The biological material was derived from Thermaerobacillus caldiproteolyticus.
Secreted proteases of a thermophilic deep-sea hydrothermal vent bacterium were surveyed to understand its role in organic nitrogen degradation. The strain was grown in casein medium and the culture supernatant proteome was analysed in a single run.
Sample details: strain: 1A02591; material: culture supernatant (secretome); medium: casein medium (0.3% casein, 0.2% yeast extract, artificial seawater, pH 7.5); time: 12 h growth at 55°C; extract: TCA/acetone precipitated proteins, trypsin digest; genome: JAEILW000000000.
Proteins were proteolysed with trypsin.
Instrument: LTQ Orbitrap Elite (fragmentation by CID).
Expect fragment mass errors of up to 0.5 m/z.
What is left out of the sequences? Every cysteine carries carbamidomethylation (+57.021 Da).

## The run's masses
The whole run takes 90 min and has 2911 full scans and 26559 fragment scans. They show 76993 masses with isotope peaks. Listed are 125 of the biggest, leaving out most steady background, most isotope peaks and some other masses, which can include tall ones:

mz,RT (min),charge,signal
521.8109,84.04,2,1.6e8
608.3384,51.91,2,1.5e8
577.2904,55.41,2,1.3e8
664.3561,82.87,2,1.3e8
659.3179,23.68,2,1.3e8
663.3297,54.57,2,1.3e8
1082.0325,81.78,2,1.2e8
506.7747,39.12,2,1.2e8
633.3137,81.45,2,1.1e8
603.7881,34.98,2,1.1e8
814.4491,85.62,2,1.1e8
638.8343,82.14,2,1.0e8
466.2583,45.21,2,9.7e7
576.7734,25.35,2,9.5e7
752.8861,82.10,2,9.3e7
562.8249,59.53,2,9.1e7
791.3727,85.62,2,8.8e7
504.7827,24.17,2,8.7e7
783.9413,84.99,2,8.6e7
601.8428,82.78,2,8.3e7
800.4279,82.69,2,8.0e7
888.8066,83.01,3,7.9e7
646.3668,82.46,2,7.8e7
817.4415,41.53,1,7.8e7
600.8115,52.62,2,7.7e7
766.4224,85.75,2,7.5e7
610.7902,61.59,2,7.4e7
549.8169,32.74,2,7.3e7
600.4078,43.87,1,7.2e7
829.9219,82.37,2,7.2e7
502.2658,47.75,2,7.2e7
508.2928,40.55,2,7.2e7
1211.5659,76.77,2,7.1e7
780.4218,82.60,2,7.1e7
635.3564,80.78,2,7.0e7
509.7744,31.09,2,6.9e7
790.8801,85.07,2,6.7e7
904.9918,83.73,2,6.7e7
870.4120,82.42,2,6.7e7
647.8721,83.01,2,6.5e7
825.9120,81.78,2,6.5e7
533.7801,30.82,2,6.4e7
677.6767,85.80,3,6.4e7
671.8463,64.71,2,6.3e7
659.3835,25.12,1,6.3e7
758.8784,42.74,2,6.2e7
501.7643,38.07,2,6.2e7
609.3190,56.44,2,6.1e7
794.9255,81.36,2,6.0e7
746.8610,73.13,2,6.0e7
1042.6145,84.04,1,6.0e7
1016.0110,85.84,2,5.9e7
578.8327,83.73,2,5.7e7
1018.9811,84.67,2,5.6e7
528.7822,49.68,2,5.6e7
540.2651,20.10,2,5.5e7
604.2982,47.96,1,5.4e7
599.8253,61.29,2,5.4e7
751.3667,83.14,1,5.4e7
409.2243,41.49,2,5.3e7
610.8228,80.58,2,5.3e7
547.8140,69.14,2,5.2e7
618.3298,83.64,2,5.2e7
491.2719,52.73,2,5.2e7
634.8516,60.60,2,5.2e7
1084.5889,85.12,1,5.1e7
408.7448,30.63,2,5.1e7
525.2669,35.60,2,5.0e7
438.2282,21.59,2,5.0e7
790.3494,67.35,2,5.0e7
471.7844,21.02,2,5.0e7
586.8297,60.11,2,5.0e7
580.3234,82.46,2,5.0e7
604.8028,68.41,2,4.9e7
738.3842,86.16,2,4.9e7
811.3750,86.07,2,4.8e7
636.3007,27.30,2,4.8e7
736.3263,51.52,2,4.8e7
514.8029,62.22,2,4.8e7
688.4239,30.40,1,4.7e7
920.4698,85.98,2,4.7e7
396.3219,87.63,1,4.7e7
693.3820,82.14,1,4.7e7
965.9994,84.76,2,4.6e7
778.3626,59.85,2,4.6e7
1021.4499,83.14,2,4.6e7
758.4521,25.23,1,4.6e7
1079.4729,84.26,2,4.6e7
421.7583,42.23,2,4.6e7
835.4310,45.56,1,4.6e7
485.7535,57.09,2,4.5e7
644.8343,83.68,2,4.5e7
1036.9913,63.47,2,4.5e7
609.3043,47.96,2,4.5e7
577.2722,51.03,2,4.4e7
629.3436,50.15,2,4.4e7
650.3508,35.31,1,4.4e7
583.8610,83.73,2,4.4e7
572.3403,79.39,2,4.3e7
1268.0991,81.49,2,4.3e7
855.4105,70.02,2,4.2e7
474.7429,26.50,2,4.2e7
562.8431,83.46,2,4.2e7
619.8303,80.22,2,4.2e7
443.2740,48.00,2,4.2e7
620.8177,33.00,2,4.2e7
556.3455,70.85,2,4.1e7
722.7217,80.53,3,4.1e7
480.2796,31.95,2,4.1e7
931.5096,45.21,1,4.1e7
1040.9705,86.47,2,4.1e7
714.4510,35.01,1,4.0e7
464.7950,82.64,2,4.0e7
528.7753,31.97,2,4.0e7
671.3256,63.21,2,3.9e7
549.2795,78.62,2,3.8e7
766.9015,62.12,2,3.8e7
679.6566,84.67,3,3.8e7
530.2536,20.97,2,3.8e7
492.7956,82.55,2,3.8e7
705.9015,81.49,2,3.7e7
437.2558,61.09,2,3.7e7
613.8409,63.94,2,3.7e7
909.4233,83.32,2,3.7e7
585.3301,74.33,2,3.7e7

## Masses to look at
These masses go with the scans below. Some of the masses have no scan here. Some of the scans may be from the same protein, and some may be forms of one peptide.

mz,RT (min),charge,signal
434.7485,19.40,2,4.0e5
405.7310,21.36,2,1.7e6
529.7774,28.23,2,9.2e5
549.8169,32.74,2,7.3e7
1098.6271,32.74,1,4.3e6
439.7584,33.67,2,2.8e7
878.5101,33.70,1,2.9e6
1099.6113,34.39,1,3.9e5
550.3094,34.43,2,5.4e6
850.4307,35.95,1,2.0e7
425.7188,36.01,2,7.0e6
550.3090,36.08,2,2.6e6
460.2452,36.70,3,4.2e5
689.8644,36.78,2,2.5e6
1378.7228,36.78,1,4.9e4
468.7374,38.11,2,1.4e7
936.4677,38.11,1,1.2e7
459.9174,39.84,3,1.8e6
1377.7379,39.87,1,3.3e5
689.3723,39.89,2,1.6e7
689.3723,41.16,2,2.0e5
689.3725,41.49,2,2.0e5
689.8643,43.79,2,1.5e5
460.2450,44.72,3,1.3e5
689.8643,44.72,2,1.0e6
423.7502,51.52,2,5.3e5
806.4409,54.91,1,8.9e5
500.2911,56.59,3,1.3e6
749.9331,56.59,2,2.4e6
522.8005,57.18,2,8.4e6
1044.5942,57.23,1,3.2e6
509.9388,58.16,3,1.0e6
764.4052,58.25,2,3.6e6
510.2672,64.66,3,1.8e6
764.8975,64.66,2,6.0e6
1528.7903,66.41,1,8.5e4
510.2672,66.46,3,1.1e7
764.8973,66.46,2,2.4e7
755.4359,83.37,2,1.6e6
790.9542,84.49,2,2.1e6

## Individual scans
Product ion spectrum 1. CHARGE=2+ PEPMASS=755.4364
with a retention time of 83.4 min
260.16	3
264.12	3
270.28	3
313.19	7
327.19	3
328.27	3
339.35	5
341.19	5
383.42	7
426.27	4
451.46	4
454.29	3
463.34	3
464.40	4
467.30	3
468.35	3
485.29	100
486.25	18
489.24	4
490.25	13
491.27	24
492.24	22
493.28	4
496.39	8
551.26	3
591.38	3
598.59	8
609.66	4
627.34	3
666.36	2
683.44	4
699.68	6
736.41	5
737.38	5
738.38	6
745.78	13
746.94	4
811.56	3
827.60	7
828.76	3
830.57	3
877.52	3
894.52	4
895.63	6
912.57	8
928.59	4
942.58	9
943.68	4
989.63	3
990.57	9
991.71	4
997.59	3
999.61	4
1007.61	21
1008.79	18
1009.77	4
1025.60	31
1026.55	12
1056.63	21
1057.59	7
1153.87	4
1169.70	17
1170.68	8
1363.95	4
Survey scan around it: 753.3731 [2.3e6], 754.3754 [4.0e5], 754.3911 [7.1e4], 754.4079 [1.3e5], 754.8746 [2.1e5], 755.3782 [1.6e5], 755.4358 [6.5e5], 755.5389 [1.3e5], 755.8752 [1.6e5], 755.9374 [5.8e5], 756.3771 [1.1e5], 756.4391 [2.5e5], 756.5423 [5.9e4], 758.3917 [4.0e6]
Proposed peptide: LGGIINDQTIPQLK
Assignment confidence: 99%
Protein: Leucine dehydrogenase (HNR31_000140, A0A7V9Z3N7, Thermaerobacillus caldiproteolyticus)
What each peak is: 260.16 = y2; 313.19 = a4; 341.19 = b4; 426.27 = a5; 454.29 = b5; 467.30 = y4-H2O; 468.35 = y4-NH3; 485.29 = y4; 486.25 = y4 M+1; 598.59 = y5; 666.36 = b7-NH3; 683.44 = b7; 811.56 = b8; 827.60 = y7; 828.76 = y7 M+1; 894.52 = b9-H2O; 912.57 = b9; 942.58 = y8; 943.68 = y8 M+1; 997.59 = a10; 1007.61 = b10-H2O; 1025.60 = b10; 1026.55 = b10 M+1; 1056.63 = y9; 1057.59 = y9 M+1; 1169.70 = y10; 1170.68 = y10 M+1; 1363.95 = b13

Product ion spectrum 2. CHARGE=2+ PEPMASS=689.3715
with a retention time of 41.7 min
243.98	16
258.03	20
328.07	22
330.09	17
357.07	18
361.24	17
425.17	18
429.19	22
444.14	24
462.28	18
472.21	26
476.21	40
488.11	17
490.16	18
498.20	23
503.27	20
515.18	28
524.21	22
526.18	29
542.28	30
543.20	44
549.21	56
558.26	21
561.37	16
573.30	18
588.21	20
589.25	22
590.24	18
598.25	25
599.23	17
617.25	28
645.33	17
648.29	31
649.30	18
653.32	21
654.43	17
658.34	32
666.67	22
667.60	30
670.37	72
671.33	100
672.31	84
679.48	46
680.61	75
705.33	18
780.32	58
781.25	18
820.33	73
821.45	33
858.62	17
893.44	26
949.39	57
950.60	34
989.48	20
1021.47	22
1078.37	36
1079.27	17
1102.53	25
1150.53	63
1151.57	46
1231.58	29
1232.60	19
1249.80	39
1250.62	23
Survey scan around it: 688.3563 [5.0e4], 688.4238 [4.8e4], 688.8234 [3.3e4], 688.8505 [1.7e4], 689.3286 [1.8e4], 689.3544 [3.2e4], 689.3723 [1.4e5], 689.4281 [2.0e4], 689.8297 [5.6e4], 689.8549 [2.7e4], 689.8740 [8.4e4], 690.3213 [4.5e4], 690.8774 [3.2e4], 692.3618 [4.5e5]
Proposed peptide: KVEQIYNNIEK
Assignment confidence: 99%
Protein: Leucine dehydrogenase (HNR31_000140, A0A7V9Z3N7, Thermaerobacillus caldiproteolyticus)
What each peak is: 357.07 = b3; 503.27 = y4; 598.25 = b5; 617.25 = y5; 680.61 = precursor-H2O^2; 780.32 = y6; 781.25 = y6 M+1; 893.44 = y7; 989.48 = b8; 1021.47 = y8; 1102.53 = b9; 1150.53 = y9; 1151.57 = y9 M+1; 1231.58 = b10; 1249.80 = y10; 1250.62 = y10 M+1

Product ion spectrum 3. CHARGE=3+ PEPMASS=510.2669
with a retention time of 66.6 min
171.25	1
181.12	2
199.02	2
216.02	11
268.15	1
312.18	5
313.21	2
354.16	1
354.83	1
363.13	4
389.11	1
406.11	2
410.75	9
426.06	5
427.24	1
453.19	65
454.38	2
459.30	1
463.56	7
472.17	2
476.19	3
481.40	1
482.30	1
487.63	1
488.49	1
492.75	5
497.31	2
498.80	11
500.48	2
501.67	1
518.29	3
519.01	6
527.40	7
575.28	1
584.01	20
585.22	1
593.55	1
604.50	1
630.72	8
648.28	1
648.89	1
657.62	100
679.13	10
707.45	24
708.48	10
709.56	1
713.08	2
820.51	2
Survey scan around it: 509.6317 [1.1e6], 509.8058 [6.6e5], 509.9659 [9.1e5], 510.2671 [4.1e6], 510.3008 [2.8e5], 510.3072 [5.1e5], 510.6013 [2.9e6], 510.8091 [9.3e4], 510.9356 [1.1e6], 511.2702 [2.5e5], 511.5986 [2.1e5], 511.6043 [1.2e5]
Proposed peptide: SQFLQN[+0.9840]GQHILSR
Assignment confidence: 85%
Not ruled out: SQFLQNGQ[+0.9840]HILSR, probability 5%
Protein: Leucine dehydrogenase (HNR31_000140, A0A7V9Z3N7, Thermaerobacillus caldiproteolyticus)
What each peak is (first sequence): 199.02 = b2-NH3; 216.02 = b2; 363.13 = b3; 453.19 = b8^2; 463.56 = y8^2; 476.19 = b4; 518.29 = y9-H2O^2; 527.40 = y9^2; 584.01 = y10^2; 657.62 = y11^2

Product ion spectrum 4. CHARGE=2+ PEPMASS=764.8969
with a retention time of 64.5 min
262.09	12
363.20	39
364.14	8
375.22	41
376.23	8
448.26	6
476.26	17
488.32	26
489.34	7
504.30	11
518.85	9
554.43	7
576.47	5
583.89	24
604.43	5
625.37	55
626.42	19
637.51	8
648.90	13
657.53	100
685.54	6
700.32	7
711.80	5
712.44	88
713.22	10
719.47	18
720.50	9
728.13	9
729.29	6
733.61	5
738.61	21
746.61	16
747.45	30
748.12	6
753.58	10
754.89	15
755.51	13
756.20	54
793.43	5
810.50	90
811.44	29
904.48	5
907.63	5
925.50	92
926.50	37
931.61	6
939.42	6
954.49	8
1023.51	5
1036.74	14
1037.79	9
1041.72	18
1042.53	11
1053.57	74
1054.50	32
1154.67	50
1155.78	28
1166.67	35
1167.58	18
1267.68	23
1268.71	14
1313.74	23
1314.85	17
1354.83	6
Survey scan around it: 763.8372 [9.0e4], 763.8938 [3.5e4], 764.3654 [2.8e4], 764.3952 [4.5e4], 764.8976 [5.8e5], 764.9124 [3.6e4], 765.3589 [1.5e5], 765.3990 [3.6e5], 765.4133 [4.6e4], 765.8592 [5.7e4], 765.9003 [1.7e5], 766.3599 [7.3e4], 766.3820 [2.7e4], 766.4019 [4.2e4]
Same neutral mass as scan 3, at another charge, but 2 min earlier. The peaks in common include that scan's b3, b4, y10^2 and y11^2.
Proposed peptide: SQFLQN[+0.9840]GQHILSR
Assignment confidence: 98%
Protein: Leucine dehydrogenase (HNR31_000140, A0A7V9Z3N7, Thermaerobacillus caldiproteolyticus)
What each peak is: 262.09 = y2; 363.20 = b3; 364.14 = b3 M+1; 375.22 = y3; 376.23 = y3 M+1; 448.26 = a4; 476.26 = b4; 488.32 = y4; 489.34 = y4 M+1; 576.47 = a5; 583.89 = y10^2; 604.43 = b5; 625.37 = y5; 626.42 = y5 M+1; 657.53 = y11^2; 712.44 = y12-H2O^2; 719.47 = b6; 720.50 = b6 M+1; 753.58 = y6; 756.20 = precursor-H2O^2; 793.43 = y7-NH3; 810.50 = y7; 811.44 = y7 M+1; 904.48 = b8; 907.63 = y8-H2O; 925.50 = y8; 926.50 = y8 M+1; 1023.51 = b9-H2O; 1053.57 = y9; 1054.50 = y9 M+1; 1154.67 = b10; 1155.78 = b10 M+1; 1166.67 = y10; 1167.58 = y10 M+1; 1267.68 = b11; 1268.71 = b11 M+1; 1313.74 = y11; 1314.85 = y11 M+1; 1354.83 = b12

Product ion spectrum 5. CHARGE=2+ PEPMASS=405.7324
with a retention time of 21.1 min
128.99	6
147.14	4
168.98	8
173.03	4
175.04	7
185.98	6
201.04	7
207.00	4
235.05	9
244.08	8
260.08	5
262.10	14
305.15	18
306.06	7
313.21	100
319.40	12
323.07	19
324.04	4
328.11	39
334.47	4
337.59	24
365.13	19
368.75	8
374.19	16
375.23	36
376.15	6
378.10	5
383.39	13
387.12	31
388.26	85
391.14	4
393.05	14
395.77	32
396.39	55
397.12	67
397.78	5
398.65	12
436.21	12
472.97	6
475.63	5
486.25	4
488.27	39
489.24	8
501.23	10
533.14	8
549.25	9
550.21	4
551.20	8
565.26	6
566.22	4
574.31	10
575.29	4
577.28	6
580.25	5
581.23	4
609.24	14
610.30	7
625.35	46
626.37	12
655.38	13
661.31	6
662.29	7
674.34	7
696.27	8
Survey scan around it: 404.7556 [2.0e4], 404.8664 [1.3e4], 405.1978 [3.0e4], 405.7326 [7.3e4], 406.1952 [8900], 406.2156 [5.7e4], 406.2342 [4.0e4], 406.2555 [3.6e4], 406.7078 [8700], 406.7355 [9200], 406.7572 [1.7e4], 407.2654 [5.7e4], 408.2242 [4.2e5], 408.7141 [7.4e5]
Relative to scan 4, this peptide measures about 718.33 Da lighter. The peaks in common include scan 4's y2, y3, y4 and y5. Shifted by that mass: scan 4's b8 to 185.98 (b2 here), b10 to 436.21 (b4 here), b11 to 549.25 (b5 here).
Proposed peptide: GQHILSR
Assignment confidence: 99%
Protein: Leucine dehydrogenase (HNR31_000140, A0A7V9Z3N7, Thermaerobacillus caldiproteolyticus)
What each peak is: 168.98 = b2-NH3; 175.04 = y1; 185.98 = b2; 244.08 = y2-H2O; 262.10 = y2; 305.15 = b3-H2O; 313.21 = y5^2; 323.07 = b3; 375.23 = y3; 376.15 = y3 M+1; 397.12 = precursor-H2O^2; 436.21 = b4; 488.27 = y4; 489.24 = y4 M+1; 549.25 = b5; 550.21 = b5 M+1; 625.35 = y5; 626.37 = y5 M+1

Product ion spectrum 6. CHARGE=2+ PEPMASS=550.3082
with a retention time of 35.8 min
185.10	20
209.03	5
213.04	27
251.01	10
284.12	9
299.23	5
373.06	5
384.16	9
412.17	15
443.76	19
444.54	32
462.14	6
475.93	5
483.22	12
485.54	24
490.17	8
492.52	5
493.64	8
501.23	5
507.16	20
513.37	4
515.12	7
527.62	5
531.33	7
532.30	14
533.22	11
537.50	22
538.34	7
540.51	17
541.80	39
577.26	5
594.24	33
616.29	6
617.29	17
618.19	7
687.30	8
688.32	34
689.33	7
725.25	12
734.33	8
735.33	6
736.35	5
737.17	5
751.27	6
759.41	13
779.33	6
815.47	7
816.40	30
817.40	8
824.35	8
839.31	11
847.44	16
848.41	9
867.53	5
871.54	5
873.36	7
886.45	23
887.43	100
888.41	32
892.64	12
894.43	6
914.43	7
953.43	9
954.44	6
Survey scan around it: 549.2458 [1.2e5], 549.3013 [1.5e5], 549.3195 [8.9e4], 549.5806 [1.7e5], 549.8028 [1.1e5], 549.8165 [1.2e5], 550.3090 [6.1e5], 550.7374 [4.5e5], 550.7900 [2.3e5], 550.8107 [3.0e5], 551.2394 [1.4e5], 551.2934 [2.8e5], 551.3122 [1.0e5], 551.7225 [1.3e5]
Proposed peptide: VIAGAANN[+0.9840]QLK
Assignment confidence: 45%
Not ruled out: VIAGAAN[+0.9840]NQLK, probability 45%; VIAGAANNQ[+0.9840]LK, probability 5%
Protein: Leucine dehydrogenase (HNR31_000140, A0A7V9Z3N7, Thermaerobacillus caldiproteolyticus)
What each peak is (first sequence): 185.10 = a2; 213.04 = b2; 284.12 = b3; 412.17 = b5; 444.54 = y9^2; 483.22 = b6; 617.29 = y5; 618.19 = y5 M+1; 688.32 = y6; 689.33 = y6 M+1; 759.41 = y7; 816.40 = y8; 817.40 = y8 M+1; 887.43 = y9; 888.41 = y9 M+1; 953.43 = b10; 954.44 = b10 M+1

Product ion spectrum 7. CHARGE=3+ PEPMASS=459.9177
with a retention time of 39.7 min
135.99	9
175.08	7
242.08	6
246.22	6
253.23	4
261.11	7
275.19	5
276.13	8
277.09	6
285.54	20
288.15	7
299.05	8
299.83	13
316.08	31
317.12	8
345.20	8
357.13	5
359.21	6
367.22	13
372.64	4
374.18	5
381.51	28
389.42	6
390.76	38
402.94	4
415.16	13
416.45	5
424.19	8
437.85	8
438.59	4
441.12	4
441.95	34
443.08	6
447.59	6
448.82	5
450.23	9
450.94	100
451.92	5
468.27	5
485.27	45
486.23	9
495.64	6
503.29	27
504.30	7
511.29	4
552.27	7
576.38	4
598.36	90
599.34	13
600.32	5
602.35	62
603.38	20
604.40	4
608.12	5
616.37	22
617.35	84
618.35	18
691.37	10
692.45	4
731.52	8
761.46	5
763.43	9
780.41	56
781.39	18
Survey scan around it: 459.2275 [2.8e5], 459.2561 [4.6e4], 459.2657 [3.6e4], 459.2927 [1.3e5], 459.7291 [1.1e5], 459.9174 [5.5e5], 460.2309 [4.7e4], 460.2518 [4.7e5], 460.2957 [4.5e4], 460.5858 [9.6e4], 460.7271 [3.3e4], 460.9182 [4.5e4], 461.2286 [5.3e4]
Same neutral mass as scan 2, in a different charge state, but 2 min earlier. The peaks in common include scan 2's b3, b5, y4, y5 and y6.
Proposed peptide: KVEQIYNNIEK
Assignment confidence: 99%
Protein: Leucine dehydrogenase (HNR31_000140, A0A7V9Z3N7, Thermaerobacillus caldiproteolyticus)
What each peak is: 135.99 = imm Y; 276.13 = y2; 299.83 = b5^2; 357.13 = b3; 381.51 = b6^2; 390.76 = y6^2; 468.27 = b4-NH3; 485.27 = b4; 503.29 = y4; 504.30 = y4 M+1; 511.29 = y8^2; 598.36 = b5; 599.34 = b5 M+1; 616.37 = b10^2 or y10-H2O^2; 617.35 = y5; 618.35 = y5 M+1; 761.46 = b6; 780.41 = y6; 781.39 = y6 M+1

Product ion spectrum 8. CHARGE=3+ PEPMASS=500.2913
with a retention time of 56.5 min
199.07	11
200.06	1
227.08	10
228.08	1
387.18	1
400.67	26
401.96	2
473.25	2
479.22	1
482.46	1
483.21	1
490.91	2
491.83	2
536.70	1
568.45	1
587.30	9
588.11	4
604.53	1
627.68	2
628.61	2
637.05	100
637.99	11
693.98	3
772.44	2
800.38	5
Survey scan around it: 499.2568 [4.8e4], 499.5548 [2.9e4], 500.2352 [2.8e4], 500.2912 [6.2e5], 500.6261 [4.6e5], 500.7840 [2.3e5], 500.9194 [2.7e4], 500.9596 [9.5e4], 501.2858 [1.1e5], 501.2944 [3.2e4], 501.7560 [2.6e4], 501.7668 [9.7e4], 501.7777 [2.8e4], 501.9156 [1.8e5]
Proposed peptide: LIVTDINKEAVQR
Assignment confidence: 99%
Protein: Leucine dehydrogenase (HNR31_000140, A0A7V9Z3N7, Thermaerobacillus caldiproteolyticus)
What each peak is: 199.07 = a2; 227.08 = b2; 401.96 = y3; 587.30 = y10^2; 637.05 = y11^2

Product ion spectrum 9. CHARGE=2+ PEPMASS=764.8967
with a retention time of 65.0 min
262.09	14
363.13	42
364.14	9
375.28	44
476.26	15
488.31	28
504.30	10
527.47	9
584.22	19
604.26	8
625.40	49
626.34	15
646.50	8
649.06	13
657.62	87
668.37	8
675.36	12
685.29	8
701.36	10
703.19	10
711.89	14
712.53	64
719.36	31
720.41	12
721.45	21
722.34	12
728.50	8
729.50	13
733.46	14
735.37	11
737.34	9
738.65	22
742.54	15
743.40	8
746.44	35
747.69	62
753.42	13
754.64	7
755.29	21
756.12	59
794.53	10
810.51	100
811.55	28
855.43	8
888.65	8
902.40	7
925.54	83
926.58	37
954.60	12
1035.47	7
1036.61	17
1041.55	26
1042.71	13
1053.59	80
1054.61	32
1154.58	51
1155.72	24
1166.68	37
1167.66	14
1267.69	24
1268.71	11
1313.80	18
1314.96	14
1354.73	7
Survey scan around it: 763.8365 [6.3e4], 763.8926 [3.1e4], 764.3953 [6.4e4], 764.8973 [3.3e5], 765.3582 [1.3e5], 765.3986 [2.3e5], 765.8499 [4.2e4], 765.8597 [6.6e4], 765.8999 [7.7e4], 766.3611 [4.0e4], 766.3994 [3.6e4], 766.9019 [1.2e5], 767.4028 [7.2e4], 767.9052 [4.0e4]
Same neutral mass as scan 3, in a different charge state, but 2 min earlier. The peaks in common include scan 3's b3, b4, y9^2 and y11^2.
Proposed peptide: SQFLQN[+0.9840]GQHILSR
Assignment confidence: 99%
Protein: Leucine dehydrogenase (HNR31_000140, A0A7V9Z3N7, Thermaerobacillus caldiproteolyticus)
What each peak is: 262.09 = y2; 363.13 = b3; 364.14 = b3 M+1; 375.28 = y3; 476.26 = b4; 488.31 = y4; 527.47 = y9^2; 604.26 = b5; 625.40 = y5; 626.34 = y5 M+1; 657.62 = y11^2; 701.36 = b6-H2O; 719.36 = b6; 720.41 = b6 M+1; 721.45 = y12^2; 753.42 = y6; 756.12 = precursor-H2O^2; 810.51 = y7; 811.55 = y7 M+1; 925.54 = y8; 926.58 = y8 M+1; 1035.47 = y9-H2O; 1036.61 = y9-NH3; 1041.55 = b9; 1042.71 = b9 M+1; 1053.59 = y9; 1054.61 = y9 M+1; 1154.58 = b10; 1155.72 = b10 M+1; 1166.68 = y10; 1167.66 = y10 M+1; 1267.69 = b11; 1268.71 = b11 M+1; 1313.80 = y11; 1314.96 = y11 M+1; 1354.73 = b12

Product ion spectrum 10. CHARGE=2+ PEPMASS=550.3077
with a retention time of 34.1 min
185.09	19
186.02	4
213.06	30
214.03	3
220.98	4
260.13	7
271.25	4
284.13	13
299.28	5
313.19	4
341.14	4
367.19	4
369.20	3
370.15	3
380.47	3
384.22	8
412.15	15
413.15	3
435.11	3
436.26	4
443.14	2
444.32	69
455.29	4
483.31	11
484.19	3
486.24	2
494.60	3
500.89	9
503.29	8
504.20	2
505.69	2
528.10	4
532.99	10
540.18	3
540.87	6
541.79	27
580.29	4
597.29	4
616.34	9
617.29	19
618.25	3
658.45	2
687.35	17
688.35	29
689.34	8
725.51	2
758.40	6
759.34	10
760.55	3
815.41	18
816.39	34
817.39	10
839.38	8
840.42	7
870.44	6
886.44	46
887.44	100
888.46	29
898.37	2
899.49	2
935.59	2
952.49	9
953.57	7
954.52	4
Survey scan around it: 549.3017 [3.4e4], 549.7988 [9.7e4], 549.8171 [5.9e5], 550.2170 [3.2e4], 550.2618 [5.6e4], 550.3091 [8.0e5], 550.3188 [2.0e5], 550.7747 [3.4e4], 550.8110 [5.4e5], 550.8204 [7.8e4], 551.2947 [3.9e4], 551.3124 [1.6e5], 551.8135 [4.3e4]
Proposed peptide: VIAGAANN[+0.9840]QLK
Assignment confidence: 85%
Not ruled out: VIAGAANNQ[+0.9840]LK, probability 10%
Protein: Leucine dehydrogenase (HNR31_000140, A0A7V9Z3N7, Thermaerobacillus caldiproteolyticus)
What each peak is (first sequence): 185.09 = a2; 213.06 = b2; 260.13 = y2; 284.13 = b3; 313.19 = a4; 341.14 = b4; 370.15 = y3-H2O; 384.22 = a5; 412.15 = b5; 413.15 = b5 M+1; 444.32 = y9^2; 455.29 = a6; 483.31 = b6; 484.19 = b6 M+1; 486.24 = y4-NH3; 500.89 = y10^2; 503.29 = y4; 504.20 = y4 M+1; 580.29 = b7-NH3; 597.29 = b7; 617.29 = y5; 618.25 = y5 M+1; 688.35 = y6; 689.34 = y6 M+1; 759.34 = y7; 816.39 = y8; 817.39 = y8 M+1; 840.42 = b9; 870.44 = y9-NH3; 887.44 = y9; 888.46 = y9 M+1

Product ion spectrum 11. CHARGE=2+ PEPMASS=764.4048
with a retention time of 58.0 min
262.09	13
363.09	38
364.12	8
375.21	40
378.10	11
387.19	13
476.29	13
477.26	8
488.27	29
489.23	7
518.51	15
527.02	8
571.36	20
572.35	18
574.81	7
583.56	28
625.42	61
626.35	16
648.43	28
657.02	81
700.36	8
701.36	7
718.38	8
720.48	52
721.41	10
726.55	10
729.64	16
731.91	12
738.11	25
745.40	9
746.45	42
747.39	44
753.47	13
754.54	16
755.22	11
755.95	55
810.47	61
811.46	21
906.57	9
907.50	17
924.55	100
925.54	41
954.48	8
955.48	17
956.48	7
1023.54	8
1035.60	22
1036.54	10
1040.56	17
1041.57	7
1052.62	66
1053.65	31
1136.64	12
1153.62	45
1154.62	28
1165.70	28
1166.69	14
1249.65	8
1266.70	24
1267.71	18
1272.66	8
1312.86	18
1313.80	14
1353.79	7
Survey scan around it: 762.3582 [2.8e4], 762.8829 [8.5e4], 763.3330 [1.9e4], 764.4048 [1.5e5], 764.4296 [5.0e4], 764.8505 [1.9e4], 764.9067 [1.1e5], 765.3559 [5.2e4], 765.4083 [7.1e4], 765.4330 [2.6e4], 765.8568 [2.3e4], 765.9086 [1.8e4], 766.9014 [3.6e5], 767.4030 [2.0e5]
Compared with scan 9, the neutral mass is about 0.98 Da lighter. The peaks in common include that scan's b4, y2, y3, y4, y5, y6, y7 and y9^2.
Proposed peptide: SQFLQNGQHILSR
Assignment confidence: 99%
Protein: Leucine dehydrogenase (HNR31_000140, A0A7V9Z3N7, Thermaerobacillus caldiproteolyticus)
What each peak is: 262.09 = y2; 363.09 = b3; 364.12 = b3 M+1; 375.21 = y3; 476.29 = b4; 488.27 = y4; 489.23 = y4 M+1; 527.02 = y9^2; 583.56 = y10^2; 625.42 = y5; 626.35 = y5 M+1; 657.02 = y11^2; 700.36 = b6-H2O; 718.38 = b6; 753.47 = y6; 810.47 = y7; 811.46 = y7 M+1; 906.57 = y8-H2O; 907.50 = y8-NH3; 924.55 = y8; 925.54 = y8 M+1; 1023.54 = b9-NH3; 1035.60 = y9-NH3; 1036.54 = y9-NH3 M+1; 1040.56 = b9; 1041.57 = b9 M+1; 1052.62 = y9; 1053.65 = y9 M+1; 1136.64 = b10-NH3; 1153.62 = b10; 1154.62 = b10 M+1; 1165.70 = y10; 1166.69 = y10 M+1; 1249.65 = b11-NH3; 1266.70 = b11; 1267.71 = b11 M+1; 1312.86 = y11; 1313.80 = y11 M+1; 1353.79 = b12

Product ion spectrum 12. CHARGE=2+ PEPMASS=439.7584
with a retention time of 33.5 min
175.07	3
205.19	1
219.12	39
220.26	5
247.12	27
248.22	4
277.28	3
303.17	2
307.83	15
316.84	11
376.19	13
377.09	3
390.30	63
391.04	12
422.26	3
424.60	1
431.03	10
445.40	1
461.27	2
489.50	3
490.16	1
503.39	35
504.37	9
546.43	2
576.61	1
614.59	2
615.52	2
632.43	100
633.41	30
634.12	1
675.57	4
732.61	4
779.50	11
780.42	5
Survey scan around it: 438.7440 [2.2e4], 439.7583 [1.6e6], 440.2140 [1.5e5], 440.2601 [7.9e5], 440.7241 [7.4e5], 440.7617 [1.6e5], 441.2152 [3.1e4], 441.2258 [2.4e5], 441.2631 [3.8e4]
Proposed peptide: VFEISKR
Assignment confidence: 99%
Protein: Leucine dehydrogenase (HNR31_000140, A0A7V9Z3N7, Thermaerobacillus caldiproteolyticus)
What each peak is: 175.07 = y1; 219.12 = a2; 247.12 = b2; 303.17 = y2; 307.83 = y5-H2O^2; 316.84 = y5^2; 376.19 = b3; 377.09 = b3 M+1; 390.30 = y3; 431.03 = precursor-H2O^2; 489.50 = b4; 503.39 = y4; 504.37 = y4 M+1; 632.43 = y5; 633.41 = y5 M+1; 779.50 = y6; 780.42 = y6 M+1

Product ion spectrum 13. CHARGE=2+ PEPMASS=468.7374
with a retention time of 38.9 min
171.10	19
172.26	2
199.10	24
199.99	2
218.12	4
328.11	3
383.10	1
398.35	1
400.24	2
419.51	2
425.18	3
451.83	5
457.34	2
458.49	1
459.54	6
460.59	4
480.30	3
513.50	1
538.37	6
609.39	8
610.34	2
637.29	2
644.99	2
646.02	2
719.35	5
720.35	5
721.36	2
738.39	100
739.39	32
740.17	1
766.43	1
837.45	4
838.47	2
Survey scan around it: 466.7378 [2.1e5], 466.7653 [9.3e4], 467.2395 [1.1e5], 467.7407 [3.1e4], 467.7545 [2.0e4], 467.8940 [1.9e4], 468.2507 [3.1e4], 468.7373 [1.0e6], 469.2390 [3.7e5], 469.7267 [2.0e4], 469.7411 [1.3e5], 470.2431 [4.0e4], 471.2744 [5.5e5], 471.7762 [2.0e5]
Proposed peptide: VVEEFDAK
Assignment confidence: 99%
Protein: Leucine dehydrogenase (HNR31_000140, A0A7V9Z3N7, Thermaerobacillus caldiproteolyticus)
What each peak is: 171.10 = a2; 199.10 = b2; 218.12 = y2; 328.11 = b3; 457.34 = b4; 480.30 = y4; 609.39 = y5; 610.34 = y5 M+1; 719.35 = b6; 738.39 = y6; 739.39 = y6 M+1; 837.45 = y7; 838.47 = y7 M+1

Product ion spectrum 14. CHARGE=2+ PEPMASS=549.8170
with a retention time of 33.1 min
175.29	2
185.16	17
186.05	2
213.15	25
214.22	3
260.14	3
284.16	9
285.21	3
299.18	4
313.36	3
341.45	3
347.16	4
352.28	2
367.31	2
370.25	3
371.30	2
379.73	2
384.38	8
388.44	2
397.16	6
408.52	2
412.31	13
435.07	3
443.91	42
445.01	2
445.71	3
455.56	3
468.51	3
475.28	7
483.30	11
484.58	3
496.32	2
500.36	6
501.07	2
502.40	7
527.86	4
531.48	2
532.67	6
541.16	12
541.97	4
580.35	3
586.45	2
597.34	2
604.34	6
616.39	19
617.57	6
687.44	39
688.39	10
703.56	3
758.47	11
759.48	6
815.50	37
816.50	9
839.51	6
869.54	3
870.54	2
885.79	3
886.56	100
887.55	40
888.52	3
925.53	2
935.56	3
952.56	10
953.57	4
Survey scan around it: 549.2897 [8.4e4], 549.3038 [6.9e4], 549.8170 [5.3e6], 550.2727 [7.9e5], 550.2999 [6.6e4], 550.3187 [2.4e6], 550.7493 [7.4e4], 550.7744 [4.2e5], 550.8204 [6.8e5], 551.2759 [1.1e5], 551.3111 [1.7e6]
Relative to scan 10, this peptide measures about 0.98 Da lighter. Recurring here: scan 10's b2, b3, b5, b6, b7, y2 and y9^2.
Proposed peptide: VIAGAANNQLK
Assignment confidence: 99%
Protein: Leucine dehydrogenase (HNR31_000140, A0A7V9Z3N7, Thermaerobacillus caldiproteolyticus)
What each peak is: 185.16 = a2; 213.15 = b2; 260.14 = y2; 284.16 = b3; 313.36 = a4; 370.25 = y3-H2O; 379.73 = y7^2; 412.31 = b5; 443.91 = y9^2; 483.30 = b6; 500.36 = y10^2; 502.40 = y4; 541.16 = precursor-H2O^2; 580.35 = b7-NH3; 597.34 = b7; 616.39 = y5; 617.57 = y5 M+1; 687.44 = y6; 688.39 = y6 M+1; 758.47 = y7; 759.48 = y7 M+1; 815.50 = y8; 816.50 = y8 M+1; 839.51 = b9; 869.54 = y9-NH3; 870.54 = y9-NH3 M+1; 886.56 = y9; 887.55 = y9 M+1; 935.56 = b10-NH3; 952.56 = b10; 953.57 = b10 M+1

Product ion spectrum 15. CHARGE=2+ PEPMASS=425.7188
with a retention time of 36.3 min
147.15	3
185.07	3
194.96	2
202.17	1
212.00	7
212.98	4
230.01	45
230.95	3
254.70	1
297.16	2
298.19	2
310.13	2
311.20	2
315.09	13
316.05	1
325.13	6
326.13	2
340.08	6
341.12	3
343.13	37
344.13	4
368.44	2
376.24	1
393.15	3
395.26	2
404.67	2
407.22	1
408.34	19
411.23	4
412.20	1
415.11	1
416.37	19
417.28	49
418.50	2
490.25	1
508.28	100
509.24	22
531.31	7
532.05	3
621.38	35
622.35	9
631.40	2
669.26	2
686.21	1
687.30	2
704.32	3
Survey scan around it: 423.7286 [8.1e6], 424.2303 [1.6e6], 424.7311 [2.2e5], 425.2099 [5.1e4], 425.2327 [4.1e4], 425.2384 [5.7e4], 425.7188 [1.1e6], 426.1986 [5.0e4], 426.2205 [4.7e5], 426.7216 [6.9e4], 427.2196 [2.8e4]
Proposed peptide: DNIPTYK
Assignment confidence: 98%
Protein: Leucine dehydrogenase (HNR31_000140, A0A7V9Z3N7, Thermaerobacillus caldiproteolyticus)
What each peak is: 147.15 = y1; 212.00 = b2-H2O; 230.01 = b2; 315.09 = a3; 325.13 = b3-H2O; 343.13 = b3; 393.15 = y3-H2O; 411.23 = y3; 416.37 = precursor-H2O^2; 508.28 = y4; 509.24 = y4 M+1; 621.38 = y5; 622.35 = y5 M+1; 687.30 = b6-NH3; 704.32 = b6

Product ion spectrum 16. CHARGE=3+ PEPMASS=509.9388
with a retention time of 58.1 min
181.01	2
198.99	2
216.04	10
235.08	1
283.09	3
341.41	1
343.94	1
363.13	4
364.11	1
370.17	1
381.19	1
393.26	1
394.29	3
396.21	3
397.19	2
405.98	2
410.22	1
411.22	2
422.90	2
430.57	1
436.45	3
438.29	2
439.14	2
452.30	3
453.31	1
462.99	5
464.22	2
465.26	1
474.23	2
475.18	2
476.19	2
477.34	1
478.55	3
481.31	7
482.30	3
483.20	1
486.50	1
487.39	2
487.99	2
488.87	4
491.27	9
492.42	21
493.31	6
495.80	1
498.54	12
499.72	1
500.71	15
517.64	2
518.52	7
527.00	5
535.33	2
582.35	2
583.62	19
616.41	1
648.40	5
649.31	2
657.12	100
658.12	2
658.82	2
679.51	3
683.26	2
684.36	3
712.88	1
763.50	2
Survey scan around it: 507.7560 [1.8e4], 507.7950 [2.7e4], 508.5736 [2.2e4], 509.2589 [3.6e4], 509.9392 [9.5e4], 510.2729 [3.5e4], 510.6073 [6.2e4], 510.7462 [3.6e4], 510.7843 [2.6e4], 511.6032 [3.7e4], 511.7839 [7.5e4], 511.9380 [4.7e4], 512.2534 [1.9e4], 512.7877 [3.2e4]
Same neutral mass as scan 11, at another charge and at about the same time. The peaks in common include scan 11's b3, b4, y9^2, y10^2 and y11^2.
Proposed peptide: SQFLQNGQHILSR
Assignment confidence: 95%
Protein: Leucine dehydrogenase (HNR31_000140, A0A7V9Z3N7, Thermaerobacillus caldiproteolyticus)
What each peak is: 216.04 = b2; 363.13 = b3; 364.11 = b3 M+1; 452.30 = b8^2; 462.99 = y8^2; 476.19 = b4; 527.00 = y9^2; 583.62 = y10^2; 657.12 = y11^2

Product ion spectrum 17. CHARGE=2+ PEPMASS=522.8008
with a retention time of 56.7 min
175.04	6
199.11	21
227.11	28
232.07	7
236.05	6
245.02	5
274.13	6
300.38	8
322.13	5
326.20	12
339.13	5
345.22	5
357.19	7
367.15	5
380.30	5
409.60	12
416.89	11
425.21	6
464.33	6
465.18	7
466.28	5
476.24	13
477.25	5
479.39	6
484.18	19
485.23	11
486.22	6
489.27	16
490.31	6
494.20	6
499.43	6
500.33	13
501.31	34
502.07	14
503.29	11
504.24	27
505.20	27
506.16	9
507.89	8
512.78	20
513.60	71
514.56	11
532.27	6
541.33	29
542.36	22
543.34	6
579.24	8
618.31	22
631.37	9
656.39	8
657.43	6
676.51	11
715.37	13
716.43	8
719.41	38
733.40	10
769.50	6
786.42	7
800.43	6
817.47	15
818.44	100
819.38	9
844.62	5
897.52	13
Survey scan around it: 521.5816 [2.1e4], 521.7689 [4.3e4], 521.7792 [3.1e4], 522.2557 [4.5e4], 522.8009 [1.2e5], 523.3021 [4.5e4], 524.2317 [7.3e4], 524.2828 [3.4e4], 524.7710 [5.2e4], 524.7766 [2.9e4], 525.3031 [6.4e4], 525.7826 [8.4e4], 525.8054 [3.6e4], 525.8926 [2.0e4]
Proposed peptide: LIVTDINKE
Assignment confidence: 99%
Protein: Leucine dehydrogenase (HNR31_000140, A0A7V9Z3N7, Thermaerobacillus caldiproteolyticus)
What each peak is: 199.11 = a2; 227.11 = b2; 326.20 = b3; 503.29 = y4; 513.60 = precursor-H2O^2; 618.31 = y5; 719.41 = y6; 769.50 = b7; 800.43 = y7-H2O; 818.44 = y7; 819.38 = y7 M+1; 897.52 = b8

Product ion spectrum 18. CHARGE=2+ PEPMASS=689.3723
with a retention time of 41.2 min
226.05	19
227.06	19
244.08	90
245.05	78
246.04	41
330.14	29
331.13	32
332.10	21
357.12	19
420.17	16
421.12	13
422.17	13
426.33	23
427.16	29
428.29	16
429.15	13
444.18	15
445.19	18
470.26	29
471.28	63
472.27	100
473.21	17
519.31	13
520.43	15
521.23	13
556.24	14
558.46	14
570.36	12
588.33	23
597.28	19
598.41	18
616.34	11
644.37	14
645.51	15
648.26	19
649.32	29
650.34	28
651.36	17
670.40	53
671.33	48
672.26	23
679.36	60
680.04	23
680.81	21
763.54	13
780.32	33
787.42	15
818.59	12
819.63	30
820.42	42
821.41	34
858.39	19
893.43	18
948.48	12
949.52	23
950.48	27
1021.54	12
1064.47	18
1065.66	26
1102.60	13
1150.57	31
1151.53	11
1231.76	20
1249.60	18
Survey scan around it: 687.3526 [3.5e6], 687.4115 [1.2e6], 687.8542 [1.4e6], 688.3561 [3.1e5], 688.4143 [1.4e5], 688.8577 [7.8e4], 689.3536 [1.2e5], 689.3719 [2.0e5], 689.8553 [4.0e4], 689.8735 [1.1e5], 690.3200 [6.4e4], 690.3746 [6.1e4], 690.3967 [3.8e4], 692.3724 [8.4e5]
The same precursor as scan 2. Shared peaks include that scan's b3, b9, b10, y6, y7, y8, y9 and y10.
Proposed peptide: KVEQIYNNIEK
Assignment confidence: 90%
Protein: Leucine dehydrogenase (HNR31_000140, A0A7V9Z3N7, Thermaerobacillus caldiproteolyticus)
What each peak is: 357.12 = b3; 780.32 = y6; 858.39 = b7-NH3; 893.43 = y7; 1021.54 = y8; 1102.60 = b9; 1150.57 = y9; 1151.53 = y9 M+1; 1231.76 = b10; 1249.60 = y10

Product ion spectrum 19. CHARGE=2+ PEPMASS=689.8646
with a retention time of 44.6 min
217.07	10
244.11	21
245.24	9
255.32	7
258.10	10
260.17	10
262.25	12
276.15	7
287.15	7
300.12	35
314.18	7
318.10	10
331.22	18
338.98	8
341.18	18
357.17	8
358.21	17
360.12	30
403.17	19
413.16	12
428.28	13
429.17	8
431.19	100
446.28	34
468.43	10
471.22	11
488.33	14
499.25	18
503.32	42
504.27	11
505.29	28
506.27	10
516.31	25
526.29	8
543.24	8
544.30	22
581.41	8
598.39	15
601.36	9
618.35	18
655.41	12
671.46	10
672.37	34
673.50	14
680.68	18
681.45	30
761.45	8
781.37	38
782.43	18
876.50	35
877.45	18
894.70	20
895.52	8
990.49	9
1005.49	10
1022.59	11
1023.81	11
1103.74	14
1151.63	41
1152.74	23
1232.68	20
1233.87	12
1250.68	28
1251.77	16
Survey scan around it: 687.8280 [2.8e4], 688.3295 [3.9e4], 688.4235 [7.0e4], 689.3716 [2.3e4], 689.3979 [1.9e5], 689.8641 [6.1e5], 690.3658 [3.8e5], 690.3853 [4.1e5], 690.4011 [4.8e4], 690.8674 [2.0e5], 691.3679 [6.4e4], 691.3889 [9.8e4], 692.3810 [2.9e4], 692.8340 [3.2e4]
Against scan 7, the neutral mass is about 0.98 Da heavier. The peaks in common include scan 7's b3, b5, b6, y2 and y4.
Proposed peptide: KVEQIYN[+0.9840]NIEK
Assignment confidence: 90%
Not ruled out: KVEQIYNN[+0.9840]IEK, probability 5%
Protein: Leucine dehydrogenase (HNR31_000140, A0A7V9Z3N7, Thermaerobacillus caldiproteolyticus)
What each peak is (first sequence): 276.15 = y2; 357.17 = b3; 503.32 = y4; 504.27 = y4 M+1; 581.41 = b5-NH3; 598.39 = b5; 601.36 = y5-NH3; 618.35 = y5; 761.45 = b6; 781.37 = y6; 782.43 = y6 M+1; 876.50 = b7; 990.49 = b8; 1005.49 = y8-NH3; 1022.59 = y8; 1103.74 = b9; 1151.63 = y9; 1152.74 = y9 M+1; 1232.68 = b10; 1233.87 = b10 M+1; 1250.68 = y10; 1251.77 = y10 M+1

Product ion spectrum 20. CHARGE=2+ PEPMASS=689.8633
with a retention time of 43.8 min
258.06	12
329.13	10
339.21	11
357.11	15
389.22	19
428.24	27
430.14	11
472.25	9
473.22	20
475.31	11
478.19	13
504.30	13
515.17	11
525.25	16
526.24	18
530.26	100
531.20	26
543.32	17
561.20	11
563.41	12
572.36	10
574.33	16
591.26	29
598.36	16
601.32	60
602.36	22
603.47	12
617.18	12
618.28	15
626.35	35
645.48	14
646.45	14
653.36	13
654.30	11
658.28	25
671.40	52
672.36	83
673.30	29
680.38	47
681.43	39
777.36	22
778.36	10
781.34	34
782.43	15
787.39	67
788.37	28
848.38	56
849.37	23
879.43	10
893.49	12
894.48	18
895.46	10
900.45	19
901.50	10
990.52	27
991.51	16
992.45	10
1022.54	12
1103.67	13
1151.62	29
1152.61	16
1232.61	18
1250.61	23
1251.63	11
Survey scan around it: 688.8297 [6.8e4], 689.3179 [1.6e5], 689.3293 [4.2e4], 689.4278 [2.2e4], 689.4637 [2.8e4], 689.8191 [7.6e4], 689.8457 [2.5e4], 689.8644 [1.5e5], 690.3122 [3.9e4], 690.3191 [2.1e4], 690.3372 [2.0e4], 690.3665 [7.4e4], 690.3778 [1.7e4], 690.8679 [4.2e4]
The same precursor as scan 19. A modification may sit on another residue here, which would move the fragments between the two sites. Recurring here: scan 19's b8, b9, b10, y5, y6, y8, y9 and y10.
Proposed peptide: KVEQIYNN[+0.9840]IEK
Assignment confidence: 98%
Protein: Leucine dehydrogenase (HNR31_000140, A0A7V9Z3N7, Thermaerobacillus caldiproteolyticus)
What each peak is: 329.13 = a3; 339.21 = b3-H2O; 357.11 = b3; 389.22 = y3; 504.30 = y4; 598.36 = b5; 618.28 = y5; 680.38 = precursor-H2O^2; 781.34 = y6; 782.43 = y6 M+1; 894.48 = y7; 895.46 = y7 M+1; 990.52 = b8; 991.51 = b8 M+1; 1022.54 = y8; 1103.67 = b9; 1151.62 = y9; 1152.61 = y9 M+1; 1232.61 = b10; 1250.61 = y10; 1251.63 = y10 M+1

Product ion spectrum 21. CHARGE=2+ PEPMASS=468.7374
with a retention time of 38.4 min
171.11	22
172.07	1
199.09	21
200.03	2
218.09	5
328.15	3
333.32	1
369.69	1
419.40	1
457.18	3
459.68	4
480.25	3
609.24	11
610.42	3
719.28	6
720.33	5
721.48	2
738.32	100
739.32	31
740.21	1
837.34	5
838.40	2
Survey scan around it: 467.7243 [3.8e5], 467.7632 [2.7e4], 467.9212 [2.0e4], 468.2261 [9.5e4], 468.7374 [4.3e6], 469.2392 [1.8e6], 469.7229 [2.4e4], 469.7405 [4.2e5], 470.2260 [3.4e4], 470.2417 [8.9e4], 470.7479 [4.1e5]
The same precursor as scan 13. Shared peaks include scan 13's b3, b4, b6, y2, y4, y5, y6 and y7.
Proposed peptide: VVEEFDAK
Assignment confidence: 99%
Protein: Leucine dehydrogenase (HNR31_000140, A0A7V9Z3N7, Thermaerobacillus caldiproteolyticus)
What each peak is: 171.11 = a2; 199.09 = b2; 218.09 = y2; 328.15 = b3; 457.18 = b4; 459.68 = precursor-H2O^2; 480.25 = y4; 609.24 = y5; 610.42 = y5 M+1; 719.28 = b6; 738.32 = y6; 739.32 = y6 M+1; 837.34 = y7; 838.40 = y7 M+1

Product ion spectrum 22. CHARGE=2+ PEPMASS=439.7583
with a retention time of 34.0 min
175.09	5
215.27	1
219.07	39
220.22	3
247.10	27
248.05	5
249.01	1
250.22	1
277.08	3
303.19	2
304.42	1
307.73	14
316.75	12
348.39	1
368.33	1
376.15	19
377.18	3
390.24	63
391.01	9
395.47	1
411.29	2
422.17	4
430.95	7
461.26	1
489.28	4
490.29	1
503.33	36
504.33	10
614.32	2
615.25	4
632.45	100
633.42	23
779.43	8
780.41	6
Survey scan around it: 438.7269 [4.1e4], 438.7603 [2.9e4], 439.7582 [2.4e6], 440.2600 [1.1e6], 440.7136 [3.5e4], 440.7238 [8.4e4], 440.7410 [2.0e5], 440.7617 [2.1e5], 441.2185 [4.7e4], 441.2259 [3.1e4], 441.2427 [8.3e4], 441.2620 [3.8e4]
Same precursor as scan 12. Recurring here: scan 12's b4, y1, y2, y3, y4, y5, y5^2 and y6.
Proposed peptide: VFEISKR
Assignment confidence: 99%
Protein: Leucine dehydrogenase (HNR31_000140, A0A7V9Z3N7, Thermaerobacillus caldiproteolyticus)
What each peak is: 175.09 = y1; 219.07 = a2; 247.10 = b2; 303.19 = y2; 307.73 = y5-H2O^2; 316.75 = y5^2; 376.15 = b3; 377.18 = b3 M+1; 390.24 = y3; 430.95 = precursor-H2O^2; 489.28 = b4; 490.29 = b4 M+1; 503.33 = y4; 504.33 = y4 M+1; 614.32 = y5-H2O; 615.25 = y5-NH3; 632.45 = y5; 633.42 = y5 M+1; 779.43 = y6

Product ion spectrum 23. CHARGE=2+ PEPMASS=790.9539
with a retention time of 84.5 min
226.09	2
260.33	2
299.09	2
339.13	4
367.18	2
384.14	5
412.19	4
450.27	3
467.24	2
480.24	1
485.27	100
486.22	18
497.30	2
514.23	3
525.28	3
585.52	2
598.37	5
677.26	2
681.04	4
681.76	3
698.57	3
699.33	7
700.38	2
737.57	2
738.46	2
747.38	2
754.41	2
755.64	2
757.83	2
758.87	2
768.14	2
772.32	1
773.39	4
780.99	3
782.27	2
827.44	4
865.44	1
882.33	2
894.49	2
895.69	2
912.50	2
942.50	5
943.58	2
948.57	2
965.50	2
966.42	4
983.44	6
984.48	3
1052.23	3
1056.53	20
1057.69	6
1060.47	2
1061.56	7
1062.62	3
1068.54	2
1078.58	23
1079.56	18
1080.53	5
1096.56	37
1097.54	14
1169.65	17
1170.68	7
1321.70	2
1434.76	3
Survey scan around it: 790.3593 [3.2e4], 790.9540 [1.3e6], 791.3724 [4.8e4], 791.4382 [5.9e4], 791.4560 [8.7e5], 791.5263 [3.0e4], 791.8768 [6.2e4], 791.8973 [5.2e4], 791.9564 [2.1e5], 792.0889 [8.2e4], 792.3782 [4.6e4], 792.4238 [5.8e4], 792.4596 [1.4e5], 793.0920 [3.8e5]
Against scan 1, this peptide measures about 71.03 Da heavier. The peaks in common include scan 1's y4, y5, y7, y8, y9 and y10. Moved by the same mass: scan 1's b4 to 412.19 (b5 here), b5 to 525.28 (b6 here), b7 to 754.41 (b8 here), b9 to 983.44 (b10 here), b10 to 1096.56 (b11 here).
Proposed peptide: ALGGIINDQTIPQLK
Assignment confidence: 99%
Protein: Leucine dehydrogenase (HNR31_000140, A0A7V9Z3N7, Thermaerobacillus caldiproteolyticus)
What each peak is: 299.09 = b4; 384.14 = a5; 412.19 = b5; 467.24 = y4-H2O; 485.27 = y4; 486.22 = y4 M+1; 497.30 = a6; 525.28 = b6; 598.37 = y5; 699.33 = y6; 700.38 = y6 M+1; 754.41 = b8; 827.44 = y7; 865.44 = b9-NH3; 942.50 = y8; 943.58 = y8 M+1; 965.50 = b10-H2O; 966.42 = b10-NH3; 983.44 = b10; 984.48 = b10 M+1; 1056.53 = y9; 1057.69 = y9 M+1; 1078.58 = b11-H2O; 1096.56 = b11; 1097.54 = b11 M+1; 1169.65 = y10; 1170.68 = y10 M+1; 1434.76 = b14

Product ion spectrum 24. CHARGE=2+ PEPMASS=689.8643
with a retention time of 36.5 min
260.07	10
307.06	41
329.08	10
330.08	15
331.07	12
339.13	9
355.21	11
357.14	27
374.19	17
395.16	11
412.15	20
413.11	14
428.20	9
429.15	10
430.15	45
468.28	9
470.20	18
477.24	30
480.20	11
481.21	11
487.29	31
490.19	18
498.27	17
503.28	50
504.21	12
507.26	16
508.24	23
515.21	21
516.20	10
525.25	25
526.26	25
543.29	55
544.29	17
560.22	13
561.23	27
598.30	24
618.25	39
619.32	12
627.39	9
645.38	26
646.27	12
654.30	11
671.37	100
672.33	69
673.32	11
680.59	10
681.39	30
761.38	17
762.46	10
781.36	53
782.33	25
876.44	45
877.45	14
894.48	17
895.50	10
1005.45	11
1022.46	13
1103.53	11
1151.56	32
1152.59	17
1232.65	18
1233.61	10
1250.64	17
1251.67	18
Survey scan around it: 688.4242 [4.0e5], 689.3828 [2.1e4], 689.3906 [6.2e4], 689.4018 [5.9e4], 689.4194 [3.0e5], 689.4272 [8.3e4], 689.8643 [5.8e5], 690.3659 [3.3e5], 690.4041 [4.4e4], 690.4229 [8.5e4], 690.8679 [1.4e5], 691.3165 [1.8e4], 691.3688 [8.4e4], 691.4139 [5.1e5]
The same precursor as scan 19, but 8 min earlier. The peaks in common include scan 19's b9, b10, y4, y5, y6, y8, y9 and y10.
Proposed peptide: KVEQIYN[+0.9840]NIEK
Assignment confidence: 95%
Protein: Leucine dehydrogenase (HNR31_000140, A0A7V9Z3N7, Thermaerobacillus caldiproteolyticus)
What each peak is: 339.13 = b3-H2O; 357.14 = b3; 468.28 = b4-NH3; 503.28 = y4; 504.21 = y4 M+1; 598.30 = b5; 618.25 = y5; 619.32 = y5 M+1; 761.38 = b6; 762.46 = b6 M+1; 781.36 = y6; 782.33 = y6 M+1; 876.44 = b7; 894.48 = y7; 895.50 = y7 M+1; 1005.45 = y8-NH3; 1022.46 = y8; 1103.53 = b9; 1151.56 = y9; 1152.59 = y9 M+1; 1232.65 = b10; 1250.64 = y10

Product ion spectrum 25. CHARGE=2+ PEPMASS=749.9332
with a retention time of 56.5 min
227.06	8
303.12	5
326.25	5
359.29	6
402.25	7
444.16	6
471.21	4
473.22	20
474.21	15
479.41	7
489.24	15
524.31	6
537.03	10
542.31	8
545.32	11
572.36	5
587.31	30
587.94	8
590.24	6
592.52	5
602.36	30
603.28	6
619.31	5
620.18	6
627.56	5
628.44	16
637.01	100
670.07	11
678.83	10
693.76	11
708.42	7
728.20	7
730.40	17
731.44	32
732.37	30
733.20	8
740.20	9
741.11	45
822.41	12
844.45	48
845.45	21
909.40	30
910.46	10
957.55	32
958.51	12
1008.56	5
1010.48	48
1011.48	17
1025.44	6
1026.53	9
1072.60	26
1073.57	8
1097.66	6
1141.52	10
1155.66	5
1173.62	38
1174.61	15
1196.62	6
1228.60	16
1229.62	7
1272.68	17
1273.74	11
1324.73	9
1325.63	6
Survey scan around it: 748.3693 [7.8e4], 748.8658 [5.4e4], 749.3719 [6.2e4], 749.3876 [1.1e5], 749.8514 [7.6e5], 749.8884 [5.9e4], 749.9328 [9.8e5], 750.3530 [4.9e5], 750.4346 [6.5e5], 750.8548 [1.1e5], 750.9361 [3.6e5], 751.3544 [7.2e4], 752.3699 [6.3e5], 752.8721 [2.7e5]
Same neutral mass as scan 8, at another charge and at about the same time. Shared peaks include that scan's b2, y3, y10^2 and y11^2.
Proposed peptide: LIVTDINKEAVQR
Assignment confidence: 99%
Protein: Leucine dehydrogenase (HNR31_000140, A0A7V9Z3N7, Thermaerobacillus caldiproteolyticus)
What each peak is: 227.06 = b2; 303.12 = y2; 326.25 = b3; 402.25 = y3; 473.22 = y4; 479.41 = y8^2; 524.31 = b5-H2O; 537.03 = y9^2; 542.31 = b5; 587.31 = y10^2; 602.36 = y5; 603.28 = y5 M+1; 637.01 = y11^2; 730.40 = y6; 741.11 = precursor-H2O^2; 844.45 = y7; 845.45 = y7 M+1; 957.55 = y8; 958.51 = y8 M+1; 1008.56 = b9-H2O; 1026.53 = b9; 1072.60 = y9; 1073.57 = y9 M+1; 1097.66 = b10; 1155.66 = y10-H2O; 1173.62 = y10; 1174.61 = y10 M+1; 1196.62 = b11; 1272.68 = y11; 1273.74 = y11 M+1; 1324.73 = b12; 1325.63 = b12 M+1

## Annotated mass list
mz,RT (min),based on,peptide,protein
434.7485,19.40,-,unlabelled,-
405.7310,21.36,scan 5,GQHILSR,Leucine dehydrogenase (A0A7V9Z3N7)
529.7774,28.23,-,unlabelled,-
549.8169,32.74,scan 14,VIAGAANNQLK,Leucine dehydrogenase (A0A7V9Z3N7)
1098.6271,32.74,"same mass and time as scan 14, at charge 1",VIAGAANNQLK,Leucine dehydrogenase (A0A7V9Z3N7)
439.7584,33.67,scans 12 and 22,VFEISKR,Leucine dehydrogenase (A0A7V9Z3N7)
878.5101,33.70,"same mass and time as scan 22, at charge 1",VFEISKR,Leucine dehydrogenase (A0A7V9Z3N7)
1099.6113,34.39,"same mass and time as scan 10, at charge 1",VIAGAANN[+0.9840]QLK (site uncertain),Leucine dehydrogenase (A0A7V9Z3N7)
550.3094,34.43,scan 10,VIAGAANN[+0.9840]QLK (site uncertain),Leucine dehydrogenase (A0A7V9Z3N7)
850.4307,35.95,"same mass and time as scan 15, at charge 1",DNIPTYK,Leucine dehydrogenase (A0A7V9Z3N7)
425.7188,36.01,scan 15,DNIPTYK,Leucine dehydrogenase (A0A7V9Z3N7)
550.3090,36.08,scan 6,VIAGAANN[+0.9840]QLK (site uncertain),Leucine dehydrogenase (A0A7V9Z3N7)
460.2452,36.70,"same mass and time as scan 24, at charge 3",KVEQIYN[+0.9840]NIEK,Leucine dehydrogenase (A0A7V9Z3N7)
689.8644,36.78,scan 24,KVEQIYN[+0.9840]NIEK,Leucine dehydrogenase (A0A7V9Z3N7)
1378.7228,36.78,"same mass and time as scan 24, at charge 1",KVEQIYN[+0.9840]NIEK,Leucine dehydrogenase (A0A7V9Z3N7)
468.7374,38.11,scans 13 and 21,VVEEFDAK,Leucine dehydrogenase (A0A7V9Z3N7)
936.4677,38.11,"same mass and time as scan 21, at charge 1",VVEEFDAK,Leucine dehydrogenase (A0A7V9Z3N7)
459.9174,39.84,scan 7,KVEQIYNNIEK,Leucine dehydrogenase (A0A7V9Z3N7)
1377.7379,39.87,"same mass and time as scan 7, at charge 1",KVEQIYNNIEK,Leucine dehydrogenase (A0A7V9Z3N7)
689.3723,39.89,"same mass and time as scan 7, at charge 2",KVEQIYNNIEK,Leucine dehydrogenase (A0A7V9Z3N7)
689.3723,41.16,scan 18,KVEQIYNNIEK,Leucine dehydrogenase (A0A7V9Z3N7)
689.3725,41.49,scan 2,KVEQIYNNIEK,Leucine dehydrogenase (A0A7V9Z3N7)
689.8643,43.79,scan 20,KVEQIYNN[+0.9840]IEK,Leucine dehydrogenase (A0A7V9Z3N7)
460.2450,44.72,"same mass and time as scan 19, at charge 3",KVEQIYN[+0.9840]NIEK (site uncertain),Leucine dehydrogenase (A0A7V9Z3N7)
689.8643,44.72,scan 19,KVEQIYN[+0.9840]NIEK (site uncertain),Leucine dehydrogenase (A0A7V9Z3N7)
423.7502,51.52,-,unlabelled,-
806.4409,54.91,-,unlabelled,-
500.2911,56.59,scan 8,LIVTDINKEAVQR,Leucine dehydrogenase (A0A7V9Z3N7)
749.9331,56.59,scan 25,LIVTDINKEAVQR,Leucine dehydrogenase (A0A7V9Z3N7)
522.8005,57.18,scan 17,LIVTDINKE,Leucine dehydrogenase (A0A7V9Z3N7)
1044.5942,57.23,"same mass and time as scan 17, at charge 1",LIVTDINKE,Leucine dehydrogenase (A0A7V9Z3N7)
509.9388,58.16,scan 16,SQFLQNGQHILSR,Leucine dehydrogenase (A0A7V9Z3N7)
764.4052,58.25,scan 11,SQFLQNGQHILSR,Leucine dehydrogenase (A0A7V9Z3N7)
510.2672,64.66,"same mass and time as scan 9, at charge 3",SQFLQN[+0.9840]GQHILSR,Leucine dehydrogenase (A0A7V9Z3N7)
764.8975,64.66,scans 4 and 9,SQFLQN[+0.9840]GQHILSR,Leucine dehydrogenase (A0A7V9Z3N7)
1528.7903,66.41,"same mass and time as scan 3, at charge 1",SQFLQN[+0.9840]GQHILSR (site uncertain),Leucine dehydrogenase (A0A7V9Z3N7)
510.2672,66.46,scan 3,SQFLQN[+0.9840]GQHILSR (site uncertain),Leucine dehydrogenase (A0A7V9Z3N7)
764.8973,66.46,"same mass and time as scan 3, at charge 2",SQFLQN[+0.9840]GQHILSR (site uncertain),Leucine dehydrogenase (A0A7V9Z3N7)
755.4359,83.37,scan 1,LGGIINDQTIPQLK,Leucine dehydrogenase (A0A7V9Z3N7)
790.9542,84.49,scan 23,ALGGIINDQTIPQLK,Leucine dehydrogenase (A0A7V9Z3N7)

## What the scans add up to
- Scans 1, 2, 3, 4, 5, 6, 7, 8, 9, 10, 11, 12, 13, 14, 15, 16, 17, 18, 19, 20, 21, 22, 23, 24 and 25: 11 peptides of Leucine dehydrogenase (HNR31_000140, A0A7V9Z3N7, Thermaerobacillus caldiproteolyticus). These scans cover residues 199-219, 238-252, 255-265, 309-333 and 351-363 of its 367 residues.